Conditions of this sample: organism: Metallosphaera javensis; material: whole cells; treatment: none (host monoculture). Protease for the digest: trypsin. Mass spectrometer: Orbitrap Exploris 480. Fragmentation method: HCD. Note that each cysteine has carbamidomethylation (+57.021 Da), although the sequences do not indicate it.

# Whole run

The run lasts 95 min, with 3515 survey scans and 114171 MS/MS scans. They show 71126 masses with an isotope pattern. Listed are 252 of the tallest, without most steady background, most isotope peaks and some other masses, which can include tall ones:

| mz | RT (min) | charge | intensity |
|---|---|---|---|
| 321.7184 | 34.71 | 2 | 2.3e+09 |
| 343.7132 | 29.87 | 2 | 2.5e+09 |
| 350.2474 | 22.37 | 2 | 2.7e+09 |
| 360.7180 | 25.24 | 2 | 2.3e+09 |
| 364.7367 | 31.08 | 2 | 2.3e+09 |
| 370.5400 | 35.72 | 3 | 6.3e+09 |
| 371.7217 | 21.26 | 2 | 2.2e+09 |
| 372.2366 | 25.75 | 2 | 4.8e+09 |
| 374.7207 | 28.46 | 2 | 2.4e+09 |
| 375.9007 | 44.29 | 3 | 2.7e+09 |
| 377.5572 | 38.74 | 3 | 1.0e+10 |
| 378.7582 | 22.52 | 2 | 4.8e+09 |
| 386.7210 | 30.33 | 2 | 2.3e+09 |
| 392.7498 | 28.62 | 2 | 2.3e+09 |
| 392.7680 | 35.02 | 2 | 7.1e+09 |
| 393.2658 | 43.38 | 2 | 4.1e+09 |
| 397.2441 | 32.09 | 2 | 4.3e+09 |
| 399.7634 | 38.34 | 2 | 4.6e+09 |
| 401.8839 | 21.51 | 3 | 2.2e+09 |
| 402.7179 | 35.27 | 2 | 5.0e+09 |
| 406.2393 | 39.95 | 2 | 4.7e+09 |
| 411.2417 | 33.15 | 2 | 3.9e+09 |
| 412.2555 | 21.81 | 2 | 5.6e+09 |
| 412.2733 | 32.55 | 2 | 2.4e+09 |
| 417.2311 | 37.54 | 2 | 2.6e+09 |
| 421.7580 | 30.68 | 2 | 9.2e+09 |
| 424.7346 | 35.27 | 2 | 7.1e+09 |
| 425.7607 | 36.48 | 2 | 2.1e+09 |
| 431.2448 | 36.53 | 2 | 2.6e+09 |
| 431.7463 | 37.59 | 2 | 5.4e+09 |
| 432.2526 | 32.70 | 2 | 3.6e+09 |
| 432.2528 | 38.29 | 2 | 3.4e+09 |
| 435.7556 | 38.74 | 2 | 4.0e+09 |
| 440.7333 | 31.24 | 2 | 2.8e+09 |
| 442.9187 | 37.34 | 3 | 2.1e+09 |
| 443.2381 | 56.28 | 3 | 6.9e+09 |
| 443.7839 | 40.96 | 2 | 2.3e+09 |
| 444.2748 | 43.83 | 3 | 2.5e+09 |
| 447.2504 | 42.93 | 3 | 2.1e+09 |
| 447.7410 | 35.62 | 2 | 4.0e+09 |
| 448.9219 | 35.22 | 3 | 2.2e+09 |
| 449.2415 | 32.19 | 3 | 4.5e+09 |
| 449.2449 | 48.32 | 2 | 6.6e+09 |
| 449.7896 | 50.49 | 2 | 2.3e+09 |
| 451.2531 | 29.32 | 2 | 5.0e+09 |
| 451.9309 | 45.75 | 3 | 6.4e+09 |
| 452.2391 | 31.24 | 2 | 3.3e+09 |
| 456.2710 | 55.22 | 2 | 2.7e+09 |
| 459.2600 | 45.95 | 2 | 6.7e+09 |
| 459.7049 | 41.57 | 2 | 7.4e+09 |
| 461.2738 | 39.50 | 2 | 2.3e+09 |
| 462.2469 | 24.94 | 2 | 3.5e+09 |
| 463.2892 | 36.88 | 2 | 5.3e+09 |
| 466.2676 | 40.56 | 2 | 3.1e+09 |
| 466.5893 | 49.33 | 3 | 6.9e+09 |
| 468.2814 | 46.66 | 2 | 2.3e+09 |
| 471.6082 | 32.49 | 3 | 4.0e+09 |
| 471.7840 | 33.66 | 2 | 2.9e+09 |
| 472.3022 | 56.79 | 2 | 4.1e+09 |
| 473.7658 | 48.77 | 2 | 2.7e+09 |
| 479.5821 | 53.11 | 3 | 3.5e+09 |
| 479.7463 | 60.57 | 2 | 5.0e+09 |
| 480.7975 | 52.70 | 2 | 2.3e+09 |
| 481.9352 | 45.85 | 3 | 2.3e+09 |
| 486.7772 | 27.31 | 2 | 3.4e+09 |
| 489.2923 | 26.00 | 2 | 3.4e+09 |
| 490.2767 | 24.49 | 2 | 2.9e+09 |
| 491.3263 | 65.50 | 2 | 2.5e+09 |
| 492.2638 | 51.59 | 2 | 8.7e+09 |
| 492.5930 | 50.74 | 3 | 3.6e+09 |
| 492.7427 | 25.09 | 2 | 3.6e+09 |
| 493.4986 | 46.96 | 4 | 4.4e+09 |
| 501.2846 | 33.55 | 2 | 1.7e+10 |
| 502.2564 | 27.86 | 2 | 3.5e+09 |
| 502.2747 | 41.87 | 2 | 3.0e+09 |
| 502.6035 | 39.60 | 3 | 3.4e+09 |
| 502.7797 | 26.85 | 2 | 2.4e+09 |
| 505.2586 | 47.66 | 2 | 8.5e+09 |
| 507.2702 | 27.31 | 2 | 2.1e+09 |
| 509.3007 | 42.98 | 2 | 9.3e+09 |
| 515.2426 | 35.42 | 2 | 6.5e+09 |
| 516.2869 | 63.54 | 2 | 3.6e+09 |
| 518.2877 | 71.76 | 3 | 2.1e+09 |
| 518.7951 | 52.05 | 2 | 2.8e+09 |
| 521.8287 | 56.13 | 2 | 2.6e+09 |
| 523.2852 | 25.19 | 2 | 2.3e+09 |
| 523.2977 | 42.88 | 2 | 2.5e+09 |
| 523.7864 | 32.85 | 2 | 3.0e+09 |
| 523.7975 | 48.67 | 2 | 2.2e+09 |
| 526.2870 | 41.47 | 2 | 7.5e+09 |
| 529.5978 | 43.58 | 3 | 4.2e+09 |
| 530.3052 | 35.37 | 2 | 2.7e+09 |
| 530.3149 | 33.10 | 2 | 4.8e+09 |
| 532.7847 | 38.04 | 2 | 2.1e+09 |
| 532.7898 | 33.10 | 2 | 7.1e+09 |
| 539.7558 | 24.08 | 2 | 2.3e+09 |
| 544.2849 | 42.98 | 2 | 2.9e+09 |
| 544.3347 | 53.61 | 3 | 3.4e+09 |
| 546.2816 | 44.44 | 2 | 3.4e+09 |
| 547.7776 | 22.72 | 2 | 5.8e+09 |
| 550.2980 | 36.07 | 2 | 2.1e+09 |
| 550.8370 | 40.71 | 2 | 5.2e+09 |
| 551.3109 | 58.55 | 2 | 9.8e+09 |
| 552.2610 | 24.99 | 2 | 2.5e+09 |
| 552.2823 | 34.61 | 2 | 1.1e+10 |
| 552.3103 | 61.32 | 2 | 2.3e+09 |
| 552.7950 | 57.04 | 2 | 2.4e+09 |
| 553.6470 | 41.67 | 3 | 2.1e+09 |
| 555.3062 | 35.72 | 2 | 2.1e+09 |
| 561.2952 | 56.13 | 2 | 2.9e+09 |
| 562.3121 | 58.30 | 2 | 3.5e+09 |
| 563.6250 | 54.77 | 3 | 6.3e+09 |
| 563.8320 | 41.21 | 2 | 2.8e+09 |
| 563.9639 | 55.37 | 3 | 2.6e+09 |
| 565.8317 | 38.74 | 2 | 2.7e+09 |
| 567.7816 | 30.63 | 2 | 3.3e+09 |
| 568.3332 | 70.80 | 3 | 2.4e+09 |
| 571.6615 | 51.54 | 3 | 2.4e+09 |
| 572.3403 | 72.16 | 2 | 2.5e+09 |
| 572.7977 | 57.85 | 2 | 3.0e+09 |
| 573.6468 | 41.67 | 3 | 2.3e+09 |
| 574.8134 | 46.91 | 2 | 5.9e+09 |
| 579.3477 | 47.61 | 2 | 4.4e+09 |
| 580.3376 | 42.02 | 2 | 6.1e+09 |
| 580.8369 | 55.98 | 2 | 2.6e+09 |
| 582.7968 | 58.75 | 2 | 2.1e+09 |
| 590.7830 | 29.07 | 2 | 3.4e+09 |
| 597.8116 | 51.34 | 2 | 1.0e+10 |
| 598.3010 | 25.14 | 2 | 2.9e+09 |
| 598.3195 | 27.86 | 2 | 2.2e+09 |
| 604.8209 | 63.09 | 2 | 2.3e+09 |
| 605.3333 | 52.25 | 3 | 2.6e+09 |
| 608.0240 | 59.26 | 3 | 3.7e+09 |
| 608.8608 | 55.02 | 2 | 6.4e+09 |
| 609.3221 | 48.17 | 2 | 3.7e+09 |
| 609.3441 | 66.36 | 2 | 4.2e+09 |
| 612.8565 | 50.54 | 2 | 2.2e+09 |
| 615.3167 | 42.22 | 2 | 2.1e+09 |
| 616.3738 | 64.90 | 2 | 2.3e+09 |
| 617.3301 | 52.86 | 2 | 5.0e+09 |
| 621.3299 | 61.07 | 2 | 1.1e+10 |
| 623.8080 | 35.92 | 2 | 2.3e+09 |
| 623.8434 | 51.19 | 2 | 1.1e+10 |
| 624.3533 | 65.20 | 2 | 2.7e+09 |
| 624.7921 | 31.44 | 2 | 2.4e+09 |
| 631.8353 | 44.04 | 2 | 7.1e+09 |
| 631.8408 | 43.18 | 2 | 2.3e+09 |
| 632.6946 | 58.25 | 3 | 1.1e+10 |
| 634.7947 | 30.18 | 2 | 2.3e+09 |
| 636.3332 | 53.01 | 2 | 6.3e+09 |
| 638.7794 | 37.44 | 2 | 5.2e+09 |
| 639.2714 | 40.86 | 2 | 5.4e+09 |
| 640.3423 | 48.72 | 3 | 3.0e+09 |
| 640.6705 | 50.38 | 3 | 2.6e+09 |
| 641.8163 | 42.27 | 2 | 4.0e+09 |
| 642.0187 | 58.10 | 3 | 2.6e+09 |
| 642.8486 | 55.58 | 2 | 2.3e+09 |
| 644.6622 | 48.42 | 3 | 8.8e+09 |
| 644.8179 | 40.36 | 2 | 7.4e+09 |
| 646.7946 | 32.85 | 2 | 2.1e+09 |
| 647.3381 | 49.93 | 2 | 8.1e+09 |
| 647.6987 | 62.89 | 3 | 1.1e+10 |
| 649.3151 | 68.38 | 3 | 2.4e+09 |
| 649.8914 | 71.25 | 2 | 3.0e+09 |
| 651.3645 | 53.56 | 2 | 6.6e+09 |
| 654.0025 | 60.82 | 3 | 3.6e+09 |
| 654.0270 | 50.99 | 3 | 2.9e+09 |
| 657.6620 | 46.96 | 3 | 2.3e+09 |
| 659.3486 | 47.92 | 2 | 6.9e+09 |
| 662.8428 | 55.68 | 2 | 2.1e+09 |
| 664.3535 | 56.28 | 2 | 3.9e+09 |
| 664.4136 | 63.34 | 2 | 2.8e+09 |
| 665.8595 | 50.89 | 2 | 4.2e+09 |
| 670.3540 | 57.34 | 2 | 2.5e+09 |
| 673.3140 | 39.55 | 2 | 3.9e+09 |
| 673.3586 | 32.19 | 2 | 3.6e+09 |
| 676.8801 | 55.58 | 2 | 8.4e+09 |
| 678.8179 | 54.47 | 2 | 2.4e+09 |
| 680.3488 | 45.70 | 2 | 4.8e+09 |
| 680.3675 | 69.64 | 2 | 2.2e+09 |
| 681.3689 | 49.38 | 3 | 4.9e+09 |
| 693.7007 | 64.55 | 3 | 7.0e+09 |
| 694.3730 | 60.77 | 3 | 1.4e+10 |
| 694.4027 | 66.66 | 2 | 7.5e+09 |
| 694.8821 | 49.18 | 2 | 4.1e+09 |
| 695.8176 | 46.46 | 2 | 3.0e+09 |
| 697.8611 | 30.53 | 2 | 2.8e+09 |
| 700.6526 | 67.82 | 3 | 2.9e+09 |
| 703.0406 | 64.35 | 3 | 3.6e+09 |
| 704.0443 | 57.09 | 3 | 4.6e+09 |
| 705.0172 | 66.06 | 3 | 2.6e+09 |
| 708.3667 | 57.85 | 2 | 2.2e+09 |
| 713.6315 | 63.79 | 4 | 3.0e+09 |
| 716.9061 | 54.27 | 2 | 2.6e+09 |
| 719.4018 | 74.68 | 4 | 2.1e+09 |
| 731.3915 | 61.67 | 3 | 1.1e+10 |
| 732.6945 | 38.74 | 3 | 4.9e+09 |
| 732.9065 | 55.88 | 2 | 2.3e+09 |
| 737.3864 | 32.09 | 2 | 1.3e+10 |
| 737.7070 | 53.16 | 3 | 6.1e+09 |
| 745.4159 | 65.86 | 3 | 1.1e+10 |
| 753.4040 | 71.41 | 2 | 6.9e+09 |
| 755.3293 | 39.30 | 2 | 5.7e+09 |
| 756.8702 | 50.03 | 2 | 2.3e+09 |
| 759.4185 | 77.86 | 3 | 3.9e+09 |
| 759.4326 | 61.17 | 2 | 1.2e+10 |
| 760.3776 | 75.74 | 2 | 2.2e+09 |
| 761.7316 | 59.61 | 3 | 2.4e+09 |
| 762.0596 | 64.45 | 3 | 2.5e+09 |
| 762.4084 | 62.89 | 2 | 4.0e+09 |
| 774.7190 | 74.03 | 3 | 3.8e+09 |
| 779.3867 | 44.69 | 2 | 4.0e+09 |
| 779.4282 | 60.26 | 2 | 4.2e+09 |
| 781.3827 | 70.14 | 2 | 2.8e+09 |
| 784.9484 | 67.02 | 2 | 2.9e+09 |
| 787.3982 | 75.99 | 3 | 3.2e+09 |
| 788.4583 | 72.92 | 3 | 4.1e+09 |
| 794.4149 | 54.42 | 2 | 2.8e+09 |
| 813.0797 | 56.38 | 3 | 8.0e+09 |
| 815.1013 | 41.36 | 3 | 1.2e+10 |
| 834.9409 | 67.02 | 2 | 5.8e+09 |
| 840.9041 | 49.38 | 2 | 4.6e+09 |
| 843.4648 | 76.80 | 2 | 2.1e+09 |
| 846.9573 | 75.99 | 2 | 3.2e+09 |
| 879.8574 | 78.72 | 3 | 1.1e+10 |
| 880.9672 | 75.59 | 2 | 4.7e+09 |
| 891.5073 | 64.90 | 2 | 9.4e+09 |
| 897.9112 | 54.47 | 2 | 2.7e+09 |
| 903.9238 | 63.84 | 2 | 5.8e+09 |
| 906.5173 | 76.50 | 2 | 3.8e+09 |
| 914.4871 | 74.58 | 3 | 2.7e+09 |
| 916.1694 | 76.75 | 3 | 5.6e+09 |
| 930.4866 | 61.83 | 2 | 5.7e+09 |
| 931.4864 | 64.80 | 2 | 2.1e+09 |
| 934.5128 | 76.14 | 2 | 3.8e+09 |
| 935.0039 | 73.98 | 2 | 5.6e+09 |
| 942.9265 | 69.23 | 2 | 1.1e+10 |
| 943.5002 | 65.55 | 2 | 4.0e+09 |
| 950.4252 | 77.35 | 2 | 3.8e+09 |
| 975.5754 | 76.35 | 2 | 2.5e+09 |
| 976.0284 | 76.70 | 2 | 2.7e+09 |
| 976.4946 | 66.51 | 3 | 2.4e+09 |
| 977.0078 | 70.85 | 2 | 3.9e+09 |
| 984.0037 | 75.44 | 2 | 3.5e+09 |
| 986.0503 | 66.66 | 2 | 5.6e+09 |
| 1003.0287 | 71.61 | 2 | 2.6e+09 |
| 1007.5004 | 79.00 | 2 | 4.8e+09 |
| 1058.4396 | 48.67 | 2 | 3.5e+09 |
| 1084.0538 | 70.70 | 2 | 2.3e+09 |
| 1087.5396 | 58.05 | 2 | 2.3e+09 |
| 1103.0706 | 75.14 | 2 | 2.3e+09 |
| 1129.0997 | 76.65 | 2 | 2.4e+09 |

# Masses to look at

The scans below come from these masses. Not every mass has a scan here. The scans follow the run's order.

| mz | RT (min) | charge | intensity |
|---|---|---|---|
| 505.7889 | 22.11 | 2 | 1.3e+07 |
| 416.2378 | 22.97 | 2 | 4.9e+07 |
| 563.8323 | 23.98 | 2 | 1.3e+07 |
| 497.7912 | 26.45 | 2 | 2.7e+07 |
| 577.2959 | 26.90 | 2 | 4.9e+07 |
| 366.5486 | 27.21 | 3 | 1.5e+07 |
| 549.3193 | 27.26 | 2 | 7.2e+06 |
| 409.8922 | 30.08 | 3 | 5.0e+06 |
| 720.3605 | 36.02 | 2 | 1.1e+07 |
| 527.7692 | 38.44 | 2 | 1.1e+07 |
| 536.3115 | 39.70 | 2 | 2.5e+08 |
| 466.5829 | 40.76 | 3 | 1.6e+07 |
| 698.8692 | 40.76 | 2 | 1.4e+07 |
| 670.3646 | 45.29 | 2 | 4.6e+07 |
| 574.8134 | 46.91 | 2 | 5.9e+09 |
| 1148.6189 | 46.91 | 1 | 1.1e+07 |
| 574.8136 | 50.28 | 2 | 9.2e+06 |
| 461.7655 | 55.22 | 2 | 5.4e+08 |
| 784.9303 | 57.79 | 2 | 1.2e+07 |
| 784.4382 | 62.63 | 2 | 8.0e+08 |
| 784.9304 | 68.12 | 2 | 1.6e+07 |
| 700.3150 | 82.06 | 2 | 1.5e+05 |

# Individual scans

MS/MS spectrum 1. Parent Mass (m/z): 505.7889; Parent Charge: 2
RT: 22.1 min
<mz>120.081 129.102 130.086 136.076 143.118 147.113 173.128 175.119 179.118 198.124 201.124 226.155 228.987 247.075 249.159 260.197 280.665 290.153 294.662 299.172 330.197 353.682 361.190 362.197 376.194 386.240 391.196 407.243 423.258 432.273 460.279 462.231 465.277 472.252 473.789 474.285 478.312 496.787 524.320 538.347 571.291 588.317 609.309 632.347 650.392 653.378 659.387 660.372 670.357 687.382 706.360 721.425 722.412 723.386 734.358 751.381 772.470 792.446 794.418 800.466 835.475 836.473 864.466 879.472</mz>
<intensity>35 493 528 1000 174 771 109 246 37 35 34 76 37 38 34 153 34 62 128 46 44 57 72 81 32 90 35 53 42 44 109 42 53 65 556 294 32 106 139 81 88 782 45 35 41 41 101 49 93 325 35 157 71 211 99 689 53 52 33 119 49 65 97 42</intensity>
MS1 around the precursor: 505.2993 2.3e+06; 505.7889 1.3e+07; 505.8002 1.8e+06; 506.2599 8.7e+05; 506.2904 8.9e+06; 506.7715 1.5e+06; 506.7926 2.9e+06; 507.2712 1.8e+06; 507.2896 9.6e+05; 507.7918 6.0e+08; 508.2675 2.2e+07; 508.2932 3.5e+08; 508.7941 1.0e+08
Peptide call: M[Oxidation]K[Methyl]ALNYIK
Confidence: fairly confident
Also possible: none
Marked peaks: 129.10 y1-18, 130.09 y1-17, 136.08 imm(Y), 147.11 y1, 226.16 b2-64, 260.20 y2, 290.15 b2, 294.66 b5(2+), 299.17 internal ALN, 361.19 b3, 376.19 b6(2+), 391.20 internal LNY, 423.26 y3, 432.27 y7(2+), 473.79 parent-64(2+), 496.79 parent-18(2+), 524.32 b5-64, 571.29 b5-17, 588.32 b5, 650.39 y5, 687.38 b6-64, 721.43 y6, 723.39 a6, 734.36 b6-17, 751.38 b6, 800.47 b7-64, 836.47 a7, 864.47 b7

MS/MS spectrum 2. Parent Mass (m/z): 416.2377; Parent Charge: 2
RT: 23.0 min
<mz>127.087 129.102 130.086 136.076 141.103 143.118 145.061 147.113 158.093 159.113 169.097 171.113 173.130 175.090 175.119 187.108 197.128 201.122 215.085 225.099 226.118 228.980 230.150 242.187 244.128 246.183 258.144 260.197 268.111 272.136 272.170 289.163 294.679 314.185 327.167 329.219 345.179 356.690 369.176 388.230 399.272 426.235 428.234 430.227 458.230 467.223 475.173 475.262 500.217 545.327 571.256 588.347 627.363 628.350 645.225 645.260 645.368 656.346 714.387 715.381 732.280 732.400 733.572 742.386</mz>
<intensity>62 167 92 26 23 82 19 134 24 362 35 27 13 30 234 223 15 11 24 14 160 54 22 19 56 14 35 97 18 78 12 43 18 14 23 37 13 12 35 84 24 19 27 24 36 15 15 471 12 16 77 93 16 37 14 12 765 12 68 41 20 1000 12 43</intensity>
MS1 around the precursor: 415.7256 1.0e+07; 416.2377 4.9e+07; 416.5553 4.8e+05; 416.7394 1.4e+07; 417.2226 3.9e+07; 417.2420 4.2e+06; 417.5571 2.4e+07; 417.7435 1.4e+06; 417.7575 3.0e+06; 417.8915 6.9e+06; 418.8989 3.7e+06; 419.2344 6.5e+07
Peptide call: VSGLSVNR
Confidence: confident
Also possible: none
Marked peaks: 143.12 internal GL-28, 145.06 internal SG, 158.09 y1-17, 159.11 a2, 169.10 b2-18, 171.11 internal GL, 173.13 internal LS-28, 175.12 y1, 187.11 b2, 201.12 internal LS, 226.12 b3-18, 244.13 b3, 258.14 internal SGL, 272.14 y2-17, 289.16 y2, 294.68 y5(2+), 314.19 y6-18(2+), 345.18 internal SGLS, 388.23 y3, 426.24 b5-18, 475.26 y4, 588.35 y5, 627.36 y6-18, 645.37 y6, 714.39 y7-18, 715.38 y7-17, 732.40 y7

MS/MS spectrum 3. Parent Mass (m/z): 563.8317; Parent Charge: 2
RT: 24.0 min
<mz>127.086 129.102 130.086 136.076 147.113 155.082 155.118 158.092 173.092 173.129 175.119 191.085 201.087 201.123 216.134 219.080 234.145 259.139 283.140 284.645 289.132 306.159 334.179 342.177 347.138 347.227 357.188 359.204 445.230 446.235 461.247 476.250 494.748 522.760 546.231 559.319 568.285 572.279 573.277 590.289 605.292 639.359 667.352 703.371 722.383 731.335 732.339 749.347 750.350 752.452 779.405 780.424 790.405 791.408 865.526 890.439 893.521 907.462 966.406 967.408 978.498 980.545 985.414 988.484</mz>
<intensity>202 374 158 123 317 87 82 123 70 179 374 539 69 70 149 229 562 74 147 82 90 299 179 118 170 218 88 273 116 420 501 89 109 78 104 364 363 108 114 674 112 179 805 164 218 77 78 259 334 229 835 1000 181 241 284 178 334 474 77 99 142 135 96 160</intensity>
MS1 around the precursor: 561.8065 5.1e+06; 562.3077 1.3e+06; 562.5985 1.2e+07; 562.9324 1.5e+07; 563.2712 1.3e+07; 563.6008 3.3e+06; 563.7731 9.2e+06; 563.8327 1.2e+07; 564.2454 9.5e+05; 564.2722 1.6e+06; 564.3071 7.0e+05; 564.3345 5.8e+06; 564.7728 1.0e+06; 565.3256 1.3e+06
Peptide call: RAEPNVILSK
Confidence: confident
Also possible: none
Marked peaks: 129.10 y1-18, 130.09 y1-17, 147.11 y1, 216.13 y2-18, 234.15 y2, 284.65 b5(2+), 334.18 b6(2+), 347.23 y3, 357.19 b3, 568.29 b5, 639.36 a6, 667.35 b6, 865.53 a8, 893.52 b8, 980.55 b9
Probably mixed in: M[Oxidation]AQGYLSPSR [z=2] - 175.12 y1, 219.08 b2, 347.14 b3, 359.20 y3, 446.24 y4, 559.32 y5, 722.38 y6, 779.41 y7, 907.46 y8, 978.50 y9

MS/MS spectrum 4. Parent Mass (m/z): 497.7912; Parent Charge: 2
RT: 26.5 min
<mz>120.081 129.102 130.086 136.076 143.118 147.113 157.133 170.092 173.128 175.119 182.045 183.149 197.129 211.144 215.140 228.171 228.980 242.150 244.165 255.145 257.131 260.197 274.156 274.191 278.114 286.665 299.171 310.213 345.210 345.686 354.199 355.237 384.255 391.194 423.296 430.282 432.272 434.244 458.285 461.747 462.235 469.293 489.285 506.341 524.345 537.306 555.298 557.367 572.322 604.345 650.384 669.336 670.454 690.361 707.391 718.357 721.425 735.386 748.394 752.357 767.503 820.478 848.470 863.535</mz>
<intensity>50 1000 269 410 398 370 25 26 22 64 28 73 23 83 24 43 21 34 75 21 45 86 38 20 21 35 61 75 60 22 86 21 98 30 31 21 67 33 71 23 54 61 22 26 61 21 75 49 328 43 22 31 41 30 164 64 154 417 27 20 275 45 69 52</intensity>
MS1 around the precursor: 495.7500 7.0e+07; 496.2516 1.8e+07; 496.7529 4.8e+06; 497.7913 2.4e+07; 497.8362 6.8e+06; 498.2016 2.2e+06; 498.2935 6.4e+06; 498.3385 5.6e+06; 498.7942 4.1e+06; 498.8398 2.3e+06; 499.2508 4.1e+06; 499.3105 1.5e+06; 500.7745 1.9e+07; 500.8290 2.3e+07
Compared with scan 1, this peptide measures about 16.00 Da lighter. The peaks in common include scan 1's y1, y2, y5, y6 and y7(2+). Moved by the same mass, divided by the ion's charge: that scan's b2 to 274.16, b5 to 572.32, b5(2+) to 286.67, b6 to 735.39, b7 to 848.47.
Peptide call: MK[Methyl]ALNYIK
Confidence: fairly confident
Also possible: none
Marked peaks: 129.10 y1-18, 130.09 y1-17, 136.08 imm(Y), 147.11 y1, 257.13 b2-17, 260.20 y2, 274.16 b2, 278.11 internal NY, 286.67 b5(2+), 299.17 internal ALN, 391.19 internal LNY, 430.28 a4, 432.27 y7(2+), 458.29 b4, 462.24 internal ALNY, 537.31 y4, 555.30 b5-17, 572.32 b5, 650.38 y5, 707.39 a6, 718.36 b6-17, 721.43 y6, 735.39 b6, 820.48 a7, 848.47 b7, 863.54 y7

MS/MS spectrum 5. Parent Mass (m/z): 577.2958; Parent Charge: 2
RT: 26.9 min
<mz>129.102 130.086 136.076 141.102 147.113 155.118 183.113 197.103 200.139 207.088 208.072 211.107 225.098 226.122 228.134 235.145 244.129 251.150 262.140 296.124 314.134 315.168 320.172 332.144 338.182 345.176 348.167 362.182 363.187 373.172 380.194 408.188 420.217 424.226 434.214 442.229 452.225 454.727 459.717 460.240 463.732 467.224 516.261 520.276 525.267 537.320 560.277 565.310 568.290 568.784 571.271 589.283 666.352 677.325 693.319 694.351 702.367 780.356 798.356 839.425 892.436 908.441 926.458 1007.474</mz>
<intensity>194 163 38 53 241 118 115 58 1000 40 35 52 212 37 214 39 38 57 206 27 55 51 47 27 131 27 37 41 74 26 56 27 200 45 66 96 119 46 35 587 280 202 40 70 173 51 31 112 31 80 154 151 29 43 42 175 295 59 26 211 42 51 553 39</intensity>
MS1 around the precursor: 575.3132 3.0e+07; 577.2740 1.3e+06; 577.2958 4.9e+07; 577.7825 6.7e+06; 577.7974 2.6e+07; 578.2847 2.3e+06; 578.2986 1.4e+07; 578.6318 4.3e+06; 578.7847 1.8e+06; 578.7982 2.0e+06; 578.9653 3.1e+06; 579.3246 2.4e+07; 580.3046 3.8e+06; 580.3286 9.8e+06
Peptide call: NISHLEPTDK
Confidence: confident
Also possible: none
Marked peaks: 129.10 y1-18, 130.09 y1-17, 147.11 y1, 197.10 internal SH-28, 200.14 a2, 207.09 internal SH-18, 211.11 b2-17, 225.10 internal SH, 228.13 b2, 244.13 y2-18, 251.15 internal HL, 262.14 y2, 296.12 internal PTD-18, 314.13 internal PTD, 315.17 b3, 320.17 internal ISH-18, 338.18 internal ISH, 345.18 y3-18, 362.18 internal HLE-18, 363.19 y3, 380.19 internal HLE, 420.22 y7(2+), 434.21 b4-18, 442.23 y4-18, 452.23 b4, 454.73 y8-18(2+), 460.24 y4, 463.73 y8(2+), 467.22 internal SHLE, 520.28 y9(2+), 565.31 b5, 568.29 parent-18(2+), 568.78 parent-17(2+), 571.27 y5-18, 589.28 y5, 666.35 a6, 677.33 b6-17, 694.35 b6, 702.37 y6, 839.43 y7, 908.44 y8-18, 926.46 y8, 1007.47 b9

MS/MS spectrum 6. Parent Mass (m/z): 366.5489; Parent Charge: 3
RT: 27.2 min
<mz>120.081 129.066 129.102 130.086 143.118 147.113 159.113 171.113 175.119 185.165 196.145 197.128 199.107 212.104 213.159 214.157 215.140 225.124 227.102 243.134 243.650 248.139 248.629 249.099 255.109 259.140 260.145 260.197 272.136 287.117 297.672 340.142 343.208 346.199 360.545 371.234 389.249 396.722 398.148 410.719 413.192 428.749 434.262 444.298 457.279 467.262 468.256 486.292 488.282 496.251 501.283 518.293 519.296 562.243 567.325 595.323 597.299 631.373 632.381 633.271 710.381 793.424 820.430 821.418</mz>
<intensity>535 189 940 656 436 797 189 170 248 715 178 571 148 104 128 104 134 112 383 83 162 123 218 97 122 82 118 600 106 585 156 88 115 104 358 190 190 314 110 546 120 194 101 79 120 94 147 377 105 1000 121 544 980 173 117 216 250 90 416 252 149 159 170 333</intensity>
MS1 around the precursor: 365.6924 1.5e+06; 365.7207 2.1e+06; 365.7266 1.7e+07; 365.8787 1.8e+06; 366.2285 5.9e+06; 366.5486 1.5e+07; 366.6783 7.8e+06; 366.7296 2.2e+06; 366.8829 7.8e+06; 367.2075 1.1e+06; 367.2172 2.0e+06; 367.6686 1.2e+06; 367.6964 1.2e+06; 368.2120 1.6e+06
Peptide call: QIDRVPELK
Confidence: confident
Also possible: none
Marked peaks: 129.10 y1-18, 130.09 y1-17, 147.11 y1, 214.16 a2, 225.12 b2-17, 243.65 y4(2+), 248.14 b4-18(2+), 248.63 b4-17(2+), 260.20 y2, 297.67 b5-18(2+), 346.20 b6-18(2+), 360.55 parent-18(3+), 371.23 y6(2+), 410.72 b7-18(2+), 428.75 y7(2+), 467.26 b8-18(2+), 468.26 internal DRVP, 486.29 y4, 496.25 b4-17, 595.32 b5-17, 820.43 b7-18, 821.42 b7-17

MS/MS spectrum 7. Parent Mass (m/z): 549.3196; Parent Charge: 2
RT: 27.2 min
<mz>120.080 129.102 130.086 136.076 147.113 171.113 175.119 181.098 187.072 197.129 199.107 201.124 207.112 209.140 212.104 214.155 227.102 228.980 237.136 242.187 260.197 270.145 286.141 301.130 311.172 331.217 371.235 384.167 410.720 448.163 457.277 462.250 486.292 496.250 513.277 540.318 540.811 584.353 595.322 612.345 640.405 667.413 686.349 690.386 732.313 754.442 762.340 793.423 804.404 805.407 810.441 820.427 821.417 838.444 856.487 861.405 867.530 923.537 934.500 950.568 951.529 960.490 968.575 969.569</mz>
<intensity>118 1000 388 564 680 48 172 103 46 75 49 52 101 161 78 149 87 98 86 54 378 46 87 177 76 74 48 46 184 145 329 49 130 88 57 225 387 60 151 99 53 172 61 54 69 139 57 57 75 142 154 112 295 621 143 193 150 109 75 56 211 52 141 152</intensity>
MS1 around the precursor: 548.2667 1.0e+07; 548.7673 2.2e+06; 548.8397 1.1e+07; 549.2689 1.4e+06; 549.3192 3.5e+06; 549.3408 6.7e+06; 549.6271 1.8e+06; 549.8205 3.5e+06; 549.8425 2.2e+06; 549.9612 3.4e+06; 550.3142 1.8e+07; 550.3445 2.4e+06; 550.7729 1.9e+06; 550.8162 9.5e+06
The same neutral mass as scan 6, at another charge and at about the same time. Recurring here: scan 6's y1, y2, y4 and y6(2+).
Peptide call: QIDRVPELK
Confidence: confident
Also possible: none
Marked peaks: 129.10 y1-18, 130.09 y1-17, 147.11 y1, 197.13 internal VP, 199.11 internal PE-28, 214.16 a2, 227.10 internal PE, 242.19 y2-18, 260.20 y2, 371.24 y6(2+), 410.72 b7-18(2+), 486.29 y4, 496.25 b4-17, 513.28 b4, 540.32 parent-18(2+), 540.81 parent-17(2+), 584.35 a5, 595.32 b5-17, 612.35 b5, 810.44 a7, 820.43 b7-18, 821.42 b7-17, 838.44 b7, 856.49 y7, 923.54 a8, 934.50 b8-17, 951.53 b8, 969.57 y8
Probably mixed in: KTLSPLPNVK [z=2] - 457.28 y4, 640.41 b6, 667.41 y6, 754.44 y7, 867.53 y8, 950.57 b9, 968.58 y9

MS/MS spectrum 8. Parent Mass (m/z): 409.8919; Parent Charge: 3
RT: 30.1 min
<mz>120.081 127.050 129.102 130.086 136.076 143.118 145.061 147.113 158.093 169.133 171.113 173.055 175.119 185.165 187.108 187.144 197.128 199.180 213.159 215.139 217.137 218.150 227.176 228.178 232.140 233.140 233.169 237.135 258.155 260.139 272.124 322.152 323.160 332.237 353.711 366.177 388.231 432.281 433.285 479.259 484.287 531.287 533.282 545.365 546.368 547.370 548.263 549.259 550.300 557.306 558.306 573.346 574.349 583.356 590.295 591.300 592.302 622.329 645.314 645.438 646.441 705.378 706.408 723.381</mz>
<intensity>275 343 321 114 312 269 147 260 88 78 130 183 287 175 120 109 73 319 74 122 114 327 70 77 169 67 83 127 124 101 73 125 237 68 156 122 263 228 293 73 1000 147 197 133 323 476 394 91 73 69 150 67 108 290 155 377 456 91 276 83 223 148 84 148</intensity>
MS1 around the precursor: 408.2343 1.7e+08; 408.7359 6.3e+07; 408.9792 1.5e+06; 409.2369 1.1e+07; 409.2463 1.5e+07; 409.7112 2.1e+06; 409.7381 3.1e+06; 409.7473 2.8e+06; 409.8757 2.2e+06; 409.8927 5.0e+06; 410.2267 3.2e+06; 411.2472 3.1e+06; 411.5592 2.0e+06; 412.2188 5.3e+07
Peptide call: RVLDVPCGVGR
Confidence: confident
Also possible: none
Marked peaks: 120.08 b2-17(2+), 158.09 y1-17, 175.12 y1, 232.14 y2, 323.16 y6(2+), 388.23 y4, 484.29 b4, 548.26 y5, 583.36 b5, 645.31 y6

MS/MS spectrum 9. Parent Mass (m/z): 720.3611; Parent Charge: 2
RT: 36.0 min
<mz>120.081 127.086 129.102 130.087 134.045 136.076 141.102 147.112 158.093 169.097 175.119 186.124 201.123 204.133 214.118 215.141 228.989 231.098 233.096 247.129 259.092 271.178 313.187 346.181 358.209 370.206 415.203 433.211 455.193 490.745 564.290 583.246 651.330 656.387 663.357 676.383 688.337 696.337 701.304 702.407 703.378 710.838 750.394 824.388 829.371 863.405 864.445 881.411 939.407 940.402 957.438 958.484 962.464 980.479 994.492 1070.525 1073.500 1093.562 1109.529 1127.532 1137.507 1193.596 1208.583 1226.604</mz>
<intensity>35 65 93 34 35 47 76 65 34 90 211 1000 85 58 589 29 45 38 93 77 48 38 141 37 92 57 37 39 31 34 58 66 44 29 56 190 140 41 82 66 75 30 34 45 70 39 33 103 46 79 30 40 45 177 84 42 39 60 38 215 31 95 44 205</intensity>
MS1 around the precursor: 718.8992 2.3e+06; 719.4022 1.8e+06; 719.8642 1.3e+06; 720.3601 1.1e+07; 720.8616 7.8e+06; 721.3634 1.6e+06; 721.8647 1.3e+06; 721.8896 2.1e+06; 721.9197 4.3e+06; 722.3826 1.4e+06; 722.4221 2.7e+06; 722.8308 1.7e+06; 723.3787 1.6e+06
Peptide call: NVVGLQGAHSTEID
Confidence: confident
Also possible: none
Marked peaks: 134.05 y1, 186.12 a2, 214.12 b2, 231.10 internal TE, 247.13 y2, 313.19 b3, 370.21 b4, 455.19 internal HSTE, 701.30 y6, 829.37 y8, 939.41 y9-18, 940.40 y9-17, 957.44 y9, 1070.53 y10, 1109.53 y11-18, 1127.53 y11, 1193.60 b12, 1208.58 y12-18, 1226.60 y12

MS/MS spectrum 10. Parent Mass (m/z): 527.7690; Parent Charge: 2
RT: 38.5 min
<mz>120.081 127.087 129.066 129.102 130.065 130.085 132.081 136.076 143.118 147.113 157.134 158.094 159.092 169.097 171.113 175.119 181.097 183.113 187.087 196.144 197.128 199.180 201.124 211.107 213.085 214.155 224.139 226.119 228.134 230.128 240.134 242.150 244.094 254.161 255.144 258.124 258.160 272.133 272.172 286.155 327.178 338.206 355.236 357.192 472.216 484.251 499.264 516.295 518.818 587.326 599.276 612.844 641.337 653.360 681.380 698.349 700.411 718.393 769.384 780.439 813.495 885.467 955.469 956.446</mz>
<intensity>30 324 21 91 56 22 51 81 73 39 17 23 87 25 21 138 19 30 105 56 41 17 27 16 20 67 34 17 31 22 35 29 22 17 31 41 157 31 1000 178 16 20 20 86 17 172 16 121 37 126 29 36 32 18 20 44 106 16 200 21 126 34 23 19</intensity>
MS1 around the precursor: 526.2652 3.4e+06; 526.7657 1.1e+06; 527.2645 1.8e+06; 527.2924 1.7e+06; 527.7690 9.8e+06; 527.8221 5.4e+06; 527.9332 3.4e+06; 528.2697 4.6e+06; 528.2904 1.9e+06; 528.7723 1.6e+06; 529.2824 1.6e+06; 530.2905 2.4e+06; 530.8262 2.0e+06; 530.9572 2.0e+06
Peptide call: VWAVDPDPR
Confidence: confident
Also possible: none
Marked peaks: 143.12 internal AV-28, 158.09 y1-17, 159.09 imm(W), 171.11 internal AV, 175.12 y1, 213.09 internal DP, 230.13 internal WA-28, 254.16 y2-18, 255.14 y2-17, 258.12 internal WA, 258.16 a2, 272.17 y2, 286.16 b2, 357.19 b3, 472.22 internal WAVD, 484.25 y4, 599.28 y5, 698.35 y6, 769.38 y7, 955.47 y8
Probably mixed in: QLLLAQVNR [z=2] - 242.15 b2, 355.24 b3, 587.33 y5, 700.41 y6, 813.50 y7

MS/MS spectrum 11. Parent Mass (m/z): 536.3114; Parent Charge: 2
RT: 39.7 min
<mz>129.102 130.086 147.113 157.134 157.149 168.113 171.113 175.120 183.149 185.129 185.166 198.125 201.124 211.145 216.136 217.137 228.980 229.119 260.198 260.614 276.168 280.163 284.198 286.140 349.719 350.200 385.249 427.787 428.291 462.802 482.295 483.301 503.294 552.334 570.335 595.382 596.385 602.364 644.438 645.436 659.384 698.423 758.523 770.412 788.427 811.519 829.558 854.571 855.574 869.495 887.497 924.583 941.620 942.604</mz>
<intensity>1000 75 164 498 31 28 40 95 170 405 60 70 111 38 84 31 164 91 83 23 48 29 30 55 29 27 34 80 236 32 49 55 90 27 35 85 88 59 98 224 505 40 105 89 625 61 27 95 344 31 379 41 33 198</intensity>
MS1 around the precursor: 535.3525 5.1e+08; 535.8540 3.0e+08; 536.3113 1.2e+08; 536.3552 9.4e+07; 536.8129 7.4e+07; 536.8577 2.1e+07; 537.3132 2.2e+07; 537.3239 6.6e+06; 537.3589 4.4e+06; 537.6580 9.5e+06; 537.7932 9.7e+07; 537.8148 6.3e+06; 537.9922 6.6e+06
Peptide call: ALVEGVNLTR
Confidence: confident
Also possible: none
Marked peaks: 157.13 a2, 175.12 y1, 185.13 b2, 276.17 y2, 284.20 b3, 286.14 internal VEG, 503.29 y4, 602.36 y5, 659.38 y6, 770.41 y7-18, 788.43 y7, 869.50 y8-18, 887.50 y8

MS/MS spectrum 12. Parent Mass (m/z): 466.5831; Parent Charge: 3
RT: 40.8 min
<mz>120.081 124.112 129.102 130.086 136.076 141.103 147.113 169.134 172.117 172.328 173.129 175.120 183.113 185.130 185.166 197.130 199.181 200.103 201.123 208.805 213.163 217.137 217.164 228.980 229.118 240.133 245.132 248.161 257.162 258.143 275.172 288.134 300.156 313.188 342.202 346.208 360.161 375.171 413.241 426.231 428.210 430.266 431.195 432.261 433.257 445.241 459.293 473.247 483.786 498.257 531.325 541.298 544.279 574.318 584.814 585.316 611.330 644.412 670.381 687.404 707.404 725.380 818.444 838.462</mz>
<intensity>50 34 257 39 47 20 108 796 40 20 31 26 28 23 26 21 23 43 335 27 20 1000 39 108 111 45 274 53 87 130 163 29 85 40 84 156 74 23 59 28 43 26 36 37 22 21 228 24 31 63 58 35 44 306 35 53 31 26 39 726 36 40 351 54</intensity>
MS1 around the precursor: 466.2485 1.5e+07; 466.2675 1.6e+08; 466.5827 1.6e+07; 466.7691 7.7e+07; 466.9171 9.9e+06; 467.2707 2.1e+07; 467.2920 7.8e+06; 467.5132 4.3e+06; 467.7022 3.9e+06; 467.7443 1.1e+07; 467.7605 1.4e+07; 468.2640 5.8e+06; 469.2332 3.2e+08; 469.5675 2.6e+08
Peptide call: DLSDKLNISYTK via the M+1 peak
Confidence: fairly confident
Also possible: none
Marked peaks: 129.10 y1-18, 130.09 y1-17, 136.08 imm(Y), 147.11 y1, 201.12 a2, 229.12 b2, 248.16 y2, 483.79 y8(2+), 498.26 y4, 541.30 y9(2+), 584.81 y10(2+), 585.32 y10(2+) isotope, 611.33 y5, 725.38 y6, 838.46 y7

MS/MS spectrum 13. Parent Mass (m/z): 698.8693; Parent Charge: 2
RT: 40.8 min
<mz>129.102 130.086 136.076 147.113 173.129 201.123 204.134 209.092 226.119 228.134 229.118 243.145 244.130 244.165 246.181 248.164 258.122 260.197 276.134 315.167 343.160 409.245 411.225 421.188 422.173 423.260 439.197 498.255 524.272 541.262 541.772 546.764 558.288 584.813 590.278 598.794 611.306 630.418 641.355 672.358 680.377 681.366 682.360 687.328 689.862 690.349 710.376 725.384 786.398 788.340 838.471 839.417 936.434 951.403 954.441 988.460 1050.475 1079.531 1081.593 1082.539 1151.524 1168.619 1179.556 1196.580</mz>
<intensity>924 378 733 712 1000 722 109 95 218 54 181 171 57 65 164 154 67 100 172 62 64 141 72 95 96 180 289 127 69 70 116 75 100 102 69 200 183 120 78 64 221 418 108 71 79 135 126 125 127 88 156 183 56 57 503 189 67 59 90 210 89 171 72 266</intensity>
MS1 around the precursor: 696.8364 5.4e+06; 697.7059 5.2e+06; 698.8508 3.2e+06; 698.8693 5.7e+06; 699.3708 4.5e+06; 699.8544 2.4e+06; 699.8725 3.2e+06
Peptide call: DLSDKLNISYTK
Confidence: confident
Also possible: none
Marked peaks: 129.10 y1-18, 130.09 y1-17, 136.08 imm(Y), 147.11 y1, 201.12 a2, 229.12 b2, 248.16 y2, 315.17 internal NIS, 411.23 y3, 498.26 y4, 541.26 b5-18, 584.81 y10(2+), 641.36 y11(2+), 672.36 b6, 689.86 parent-18(2+), 690.35 parent-17(2+), 725.38 y6, 786.40 b7, 838.47 y7, 1081.59 y9, 1168.62 y10

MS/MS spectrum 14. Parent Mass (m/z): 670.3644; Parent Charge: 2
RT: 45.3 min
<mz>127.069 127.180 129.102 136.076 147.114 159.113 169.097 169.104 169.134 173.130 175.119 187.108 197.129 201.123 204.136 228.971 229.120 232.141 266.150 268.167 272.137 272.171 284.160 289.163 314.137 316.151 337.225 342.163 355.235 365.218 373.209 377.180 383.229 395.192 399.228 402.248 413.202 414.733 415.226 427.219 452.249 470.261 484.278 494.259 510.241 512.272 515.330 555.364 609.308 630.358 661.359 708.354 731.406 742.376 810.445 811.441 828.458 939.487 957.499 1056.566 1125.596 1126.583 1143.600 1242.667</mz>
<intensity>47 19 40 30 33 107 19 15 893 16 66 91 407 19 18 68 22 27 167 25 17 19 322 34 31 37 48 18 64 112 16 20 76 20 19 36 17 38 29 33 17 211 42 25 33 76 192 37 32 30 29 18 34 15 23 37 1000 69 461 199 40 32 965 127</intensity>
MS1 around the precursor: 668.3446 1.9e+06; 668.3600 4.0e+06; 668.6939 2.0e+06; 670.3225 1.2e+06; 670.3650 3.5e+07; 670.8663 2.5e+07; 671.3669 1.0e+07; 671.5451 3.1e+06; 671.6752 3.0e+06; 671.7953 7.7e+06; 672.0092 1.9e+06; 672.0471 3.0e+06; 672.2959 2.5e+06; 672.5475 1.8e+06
Peptide call: PVSVEPTDIINR
Confidence: confident
Also possible: none
Marked peaks: 159.11 internal VS-28, 169.10 internal VS-18, 169.13 a2, 175.12 y1, 187.11 internal VS, 197.13 b2, 201.12 internal VE-28, 229.12 internal VE, 266.15 b3-18, 272.14 y2-17, 284.16 b3, 289.16 y2, 314.14 internal PTD, 316.15 internal SVE, 355.24 a4, 365.22 b4-18, 383.23 b4, 402.25 y3, 413.20 internal SVEP, 414.73 y7(2+), 427.22 internal VEPT, 484.28 a5, 494.26 b5-18, 512.27 b5, 515.33 y4, 630.36 y5, 661.36 parent-18(2+), 731.41 y6, 810.45 y7-18, 828.46 y7, 939.49 y8-18, 957.50 y8, 1056.57 y9, 1125.60 y10-18, 1126.58 y10-17, 1143.60 y10, 1242.67 y11

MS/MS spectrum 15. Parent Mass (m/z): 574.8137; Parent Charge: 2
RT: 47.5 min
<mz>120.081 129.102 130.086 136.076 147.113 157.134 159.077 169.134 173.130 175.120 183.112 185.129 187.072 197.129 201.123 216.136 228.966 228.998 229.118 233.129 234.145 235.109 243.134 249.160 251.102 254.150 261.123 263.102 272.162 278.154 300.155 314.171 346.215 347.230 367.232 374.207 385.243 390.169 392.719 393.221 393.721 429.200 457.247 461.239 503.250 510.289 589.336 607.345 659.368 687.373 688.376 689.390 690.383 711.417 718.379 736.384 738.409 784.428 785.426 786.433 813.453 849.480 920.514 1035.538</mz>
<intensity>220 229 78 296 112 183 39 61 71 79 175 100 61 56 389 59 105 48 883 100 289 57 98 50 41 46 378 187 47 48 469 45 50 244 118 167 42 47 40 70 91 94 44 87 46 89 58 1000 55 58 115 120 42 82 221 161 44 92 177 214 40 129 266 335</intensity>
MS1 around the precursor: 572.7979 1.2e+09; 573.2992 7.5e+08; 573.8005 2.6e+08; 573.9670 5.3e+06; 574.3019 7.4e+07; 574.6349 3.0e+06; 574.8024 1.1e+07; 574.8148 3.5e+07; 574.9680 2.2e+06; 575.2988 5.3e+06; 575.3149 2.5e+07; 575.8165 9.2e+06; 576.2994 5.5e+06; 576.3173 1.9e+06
Peptide call: IDALEPYISK
Confidence: confident
Also possible: none
Marked peaks: 129.10 y1-18, 130.09 y1-17, 136.08 imm(Y), 147.11 y1, 157.13 internal AL-28, 159.08 internal DA-28, 185.13 internal AL, 187.07 internal DA, 201.12 a2, 216.14 y2-18, 229.12 b2, 233.13 internal PY-28, 234.15 y2, 243.13 internal LE, 261.12 internal PY, 272.16 a3, 300.16 b3, 314.17 internal ALE, 347.23 y3, 374.21 internal PYI, 390.17 internal EPY, 429.20 internal DALE, 461.24 internal PYIS, 503.25 internal LEPY, 510.29 y4, 589.34 y5-18, 607.35 y5, 718.38 y6-18, 736.38 y6, 849.48 y7, 920.51 y8, 1035.54 y9

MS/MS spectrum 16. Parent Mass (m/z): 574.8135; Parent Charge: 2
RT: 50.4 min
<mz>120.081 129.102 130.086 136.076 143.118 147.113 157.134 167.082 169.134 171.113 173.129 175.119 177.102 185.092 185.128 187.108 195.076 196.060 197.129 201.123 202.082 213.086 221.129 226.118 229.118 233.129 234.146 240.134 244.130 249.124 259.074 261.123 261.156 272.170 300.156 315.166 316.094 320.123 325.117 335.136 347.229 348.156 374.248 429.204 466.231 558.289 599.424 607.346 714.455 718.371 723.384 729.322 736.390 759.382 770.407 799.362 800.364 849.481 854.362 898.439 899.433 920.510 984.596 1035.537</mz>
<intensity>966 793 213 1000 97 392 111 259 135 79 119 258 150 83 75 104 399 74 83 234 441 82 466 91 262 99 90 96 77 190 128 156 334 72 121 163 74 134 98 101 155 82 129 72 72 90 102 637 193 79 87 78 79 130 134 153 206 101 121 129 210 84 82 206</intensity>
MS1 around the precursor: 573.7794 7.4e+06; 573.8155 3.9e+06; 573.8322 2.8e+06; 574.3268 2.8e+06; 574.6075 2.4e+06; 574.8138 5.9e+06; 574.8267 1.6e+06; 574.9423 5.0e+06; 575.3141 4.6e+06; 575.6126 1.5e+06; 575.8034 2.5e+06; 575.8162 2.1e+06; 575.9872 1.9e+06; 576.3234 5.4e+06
Same precursor as scan 15, but 3 min later. The peaks in common include scan 15's b3, y1, y2, y3, y5, y6, y8 and y9.
Peptide call: IDALEPYISK
Confidence: confident
Also possible: none
Marked peaks: 129.10 y1-18, 130.09 y1-17, 136.08 imm(Y), 147.11 y1, 201.12 a2, 229.12 b2, 234.15 y2, 300.16 b3, 347.23 y3, 607.35 y5, 736.39 y6, 920.51 y8, 1035.54 y9

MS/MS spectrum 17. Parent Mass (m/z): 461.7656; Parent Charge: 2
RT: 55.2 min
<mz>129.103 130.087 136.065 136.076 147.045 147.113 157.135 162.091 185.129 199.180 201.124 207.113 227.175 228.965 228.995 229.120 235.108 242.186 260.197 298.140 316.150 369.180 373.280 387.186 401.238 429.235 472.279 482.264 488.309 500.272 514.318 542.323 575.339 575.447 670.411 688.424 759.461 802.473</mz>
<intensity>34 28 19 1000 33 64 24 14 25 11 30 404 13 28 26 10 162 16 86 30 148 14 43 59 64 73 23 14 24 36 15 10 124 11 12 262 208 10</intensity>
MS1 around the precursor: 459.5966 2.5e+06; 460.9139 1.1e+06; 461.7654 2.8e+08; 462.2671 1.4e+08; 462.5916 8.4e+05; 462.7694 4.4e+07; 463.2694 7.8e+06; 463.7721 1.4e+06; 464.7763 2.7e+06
Peptide call: YALSDILK
Confidence: confident
Also possible: none
Marked peaks: 129.10 y1-18, 130.09 y1-17, 136.08 imm(Y), 147.11 y1, 157.14 internal AL-28, 185.13 internal AL, 199.18 internal IL-28, 201.12 internal LS, 207.11 a2, 227.18 internal IL, 229.12 internal DI, 235.11 b2, 242.19 y2-18, 260.20 y2, 298.14 internal LSD-18, 316.15 internal LSD, 373.28 y3, 387.19 internal ALSD, 429.24 internal LSDI, 488.31 y4, 575.34 y5, 670.41 y6-18, 688.42 y6, 759.46 y7

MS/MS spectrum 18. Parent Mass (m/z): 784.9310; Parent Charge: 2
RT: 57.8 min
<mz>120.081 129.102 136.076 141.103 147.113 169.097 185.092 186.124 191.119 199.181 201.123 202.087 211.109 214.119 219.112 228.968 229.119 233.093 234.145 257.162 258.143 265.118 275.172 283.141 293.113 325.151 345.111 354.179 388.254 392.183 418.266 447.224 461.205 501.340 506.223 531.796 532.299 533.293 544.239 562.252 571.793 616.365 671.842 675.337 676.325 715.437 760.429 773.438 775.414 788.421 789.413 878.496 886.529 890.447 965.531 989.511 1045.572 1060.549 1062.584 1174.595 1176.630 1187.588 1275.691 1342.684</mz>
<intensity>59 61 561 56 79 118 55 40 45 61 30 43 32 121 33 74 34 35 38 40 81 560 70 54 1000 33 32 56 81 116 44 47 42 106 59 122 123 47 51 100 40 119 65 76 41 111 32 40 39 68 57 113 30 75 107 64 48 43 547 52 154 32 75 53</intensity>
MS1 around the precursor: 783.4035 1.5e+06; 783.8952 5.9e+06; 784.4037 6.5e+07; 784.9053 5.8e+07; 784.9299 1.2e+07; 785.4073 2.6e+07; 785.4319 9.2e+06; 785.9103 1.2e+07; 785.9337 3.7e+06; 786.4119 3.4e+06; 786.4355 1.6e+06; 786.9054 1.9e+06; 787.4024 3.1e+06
Peptide call: LLPANAVDLEN[Deamidated]ALSK
Confidence: fairly confident
Also possible: none
Marked peaks: 129.10 y1-18, 147.11 y1, 199.18 a2, 234.15 y2, 418.27 y4, 533.29 y5, 671.84 y13(2+), 775.41 y7, 890.45 y8, 989.51 y9, 1060.55 y10, 1174.60 y11, 1342.68 y13

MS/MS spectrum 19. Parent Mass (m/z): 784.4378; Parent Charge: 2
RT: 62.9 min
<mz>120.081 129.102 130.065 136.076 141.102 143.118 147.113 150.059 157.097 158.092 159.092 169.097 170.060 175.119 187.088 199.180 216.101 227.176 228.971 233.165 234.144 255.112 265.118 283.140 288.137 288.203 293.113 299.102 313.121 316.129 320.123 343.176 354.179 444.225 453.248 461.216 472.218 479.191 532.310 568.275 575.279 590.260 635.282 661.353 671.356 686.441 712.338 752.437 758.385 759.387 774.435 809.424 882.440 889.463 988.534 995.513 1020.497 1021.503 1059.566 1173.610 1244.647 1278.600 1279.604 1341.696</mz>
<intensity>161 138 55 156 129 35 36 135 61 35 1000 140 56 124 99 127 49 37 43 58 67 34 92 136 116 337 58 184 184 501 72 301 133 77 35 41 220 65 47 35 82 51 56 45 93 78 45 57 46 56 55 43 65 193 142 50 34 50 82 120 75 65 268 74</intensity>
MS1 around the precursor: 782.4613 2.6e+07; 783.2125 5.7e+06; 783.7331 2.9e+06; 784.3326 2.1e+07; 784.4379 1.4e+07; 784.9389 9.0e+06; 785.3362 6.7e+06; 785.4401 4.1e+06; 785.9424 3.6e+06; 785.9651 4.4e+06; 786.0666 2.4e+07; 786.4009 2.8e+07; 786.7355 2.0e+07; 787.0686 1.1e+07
Compared with scan 18, the neutral mass is about 0.99 Da lighter. The peaks in common include that scan's y1 and y2. Shifted by that mass: scan 18's y5 to 532.31, y7 to 774.44, y8 to 889.46, y9 to 988.53, y10 to 1059.57.
Peptide call: LLPANAVDLENALSK
Confidence: confident
Also possible: none
Marked peaks: 129.10 y1-18, 147.11 y1, 199.18 a2, 227.18 b2, 234.14 y2, 532.31 y5, 661.35 y6, 671.36 y13(2+), 774.44 y7, 889.46 y8, 988.53 y9, 1059.57 y10, 1173.61 y11, 1244.65 y12, 1341.70 y13

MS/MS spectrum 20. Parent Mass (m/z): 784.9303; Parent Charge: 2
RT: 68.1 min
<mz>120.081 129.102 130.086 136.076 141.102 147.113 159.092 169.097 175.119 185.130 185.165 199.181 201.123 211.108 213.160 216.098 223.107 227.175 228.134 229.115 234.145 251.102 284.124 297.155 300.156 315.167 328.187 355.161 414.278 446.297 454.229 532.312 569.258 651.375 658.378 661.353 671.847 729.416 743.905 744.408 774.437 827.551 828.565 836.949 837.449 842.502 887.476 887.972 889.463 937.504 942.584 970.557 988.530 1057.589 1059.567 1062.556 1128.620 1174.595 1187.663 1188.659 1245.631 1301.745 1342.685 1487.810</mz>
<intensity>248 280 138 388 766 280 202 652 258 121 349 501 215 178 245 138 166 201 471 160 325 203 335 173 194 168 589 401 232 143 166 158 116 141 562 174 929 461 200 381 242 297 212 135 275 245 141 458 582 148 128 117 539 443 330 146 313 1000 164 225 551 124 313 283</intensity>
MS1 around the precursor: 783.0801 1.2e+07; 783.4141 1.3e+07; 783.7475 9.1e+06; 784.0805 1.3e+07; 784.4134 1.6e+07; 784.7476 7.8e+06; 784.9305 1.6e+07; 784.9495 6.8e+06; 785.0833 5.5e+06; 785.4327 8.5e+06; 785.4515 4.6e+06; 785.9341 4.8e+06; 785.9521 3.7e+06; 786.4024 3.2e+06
Same precursor as scan 18, but 10 min later. A modification may sit on another residue here, which would move the fragments between the two sites. Shared peaks include that scan's y1, y2, y11, y13 and y13(2+).
Peptide call: LLPAN[Deamidated]AVDLENALSK
Confidence: confident
Also possible: none
Marked peaks: 129.10 y1-18, 130.09 y1-17, 147.11 y1, 199.18 a2, 227.18 b2, 234.15 y2, 284.12 internal PAN[Deamidated], 328.19 internal VDL, 355.16 internal PAN[Deamidated]A, 454.23 internal PAN[Deamidated]AV, 532.31 y5, 569.26 internal PAN[Deamidated]AVD, 661.35 y6, 671.85 y13(2+), 774.44 y7, 889.46 y8, 988.53 y9, 1059.57 y10, 1174.60 y11, 1245.63 y12, 1342.69 y13

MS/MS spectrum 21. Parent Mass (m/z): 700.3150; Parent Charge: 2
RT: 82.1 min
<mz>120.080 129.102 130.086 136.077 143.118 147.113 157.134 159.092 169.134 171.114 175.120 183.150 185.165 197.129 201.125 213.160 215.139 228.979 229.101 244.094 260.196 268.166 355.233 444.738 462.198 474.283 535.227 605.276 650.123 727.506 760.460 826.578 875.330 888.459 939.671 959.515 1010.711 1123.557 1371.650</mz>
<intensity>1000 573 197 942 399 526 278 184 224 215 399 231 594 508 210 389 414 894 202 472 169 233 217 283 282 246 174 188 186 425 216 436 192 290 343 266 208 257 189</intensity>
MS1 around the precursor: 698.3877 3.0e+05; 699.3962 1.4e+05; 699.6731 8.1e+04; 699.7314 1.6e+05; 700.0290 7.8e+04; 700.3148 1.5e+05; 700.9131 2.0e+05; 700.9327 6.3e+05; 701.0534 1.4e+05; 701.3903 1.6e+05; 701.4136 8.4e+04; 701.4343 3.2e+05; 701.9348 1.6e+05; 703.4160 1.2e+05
Peptide call: not identified

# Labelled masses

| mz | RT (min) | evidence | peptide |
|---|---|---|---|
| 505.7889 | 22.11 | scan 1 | M[Oxidation]K[Methyl]ALNYIK |
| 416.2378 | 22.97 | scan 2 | VSGLSVNR |
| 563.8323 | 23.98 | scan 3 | RAEPNVILSK |
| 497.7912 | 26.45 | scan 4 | MK[Methyl]ALNYIK |
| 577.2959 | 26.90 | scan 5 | NISHLEPTDK |
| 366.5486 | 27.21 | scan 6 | QIDRVPELK |
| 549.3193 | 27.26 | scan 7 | QIDRVPELK |
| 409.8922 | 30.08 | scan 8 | RVLDVPCGVGR |
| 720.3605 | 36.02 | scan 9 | NVVGLQGAHSTEID |
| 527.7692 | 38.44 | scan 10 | VWAVDPDPR |
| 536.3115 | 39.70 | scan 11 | ALVEGVNLTR |
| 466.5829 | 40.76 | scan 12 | DLSDKLNISYTK via the M+1 peak |
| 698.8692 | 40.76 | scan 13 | DLSDKLNISYTK |
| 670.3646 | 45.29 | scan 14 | PVSVEPTDIINR |
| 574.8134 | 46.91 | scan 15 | IDALEPYISK |
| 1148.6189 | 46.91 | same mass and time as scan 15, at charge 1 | IDALEPYISK |
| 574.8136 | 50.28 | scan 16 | IDALEPYISK |
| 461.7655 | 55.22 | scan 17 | YALSDILK |
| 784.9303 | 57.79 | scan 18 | LLPANAVDLEN[Deamidated]ALSK |
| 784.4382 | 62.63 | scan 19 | LLPANAVDLENALSK |
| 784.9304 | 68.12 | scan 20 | LLPAN[Deamidated]AVDLENALSK |
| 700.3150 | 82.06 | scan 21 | unassigned |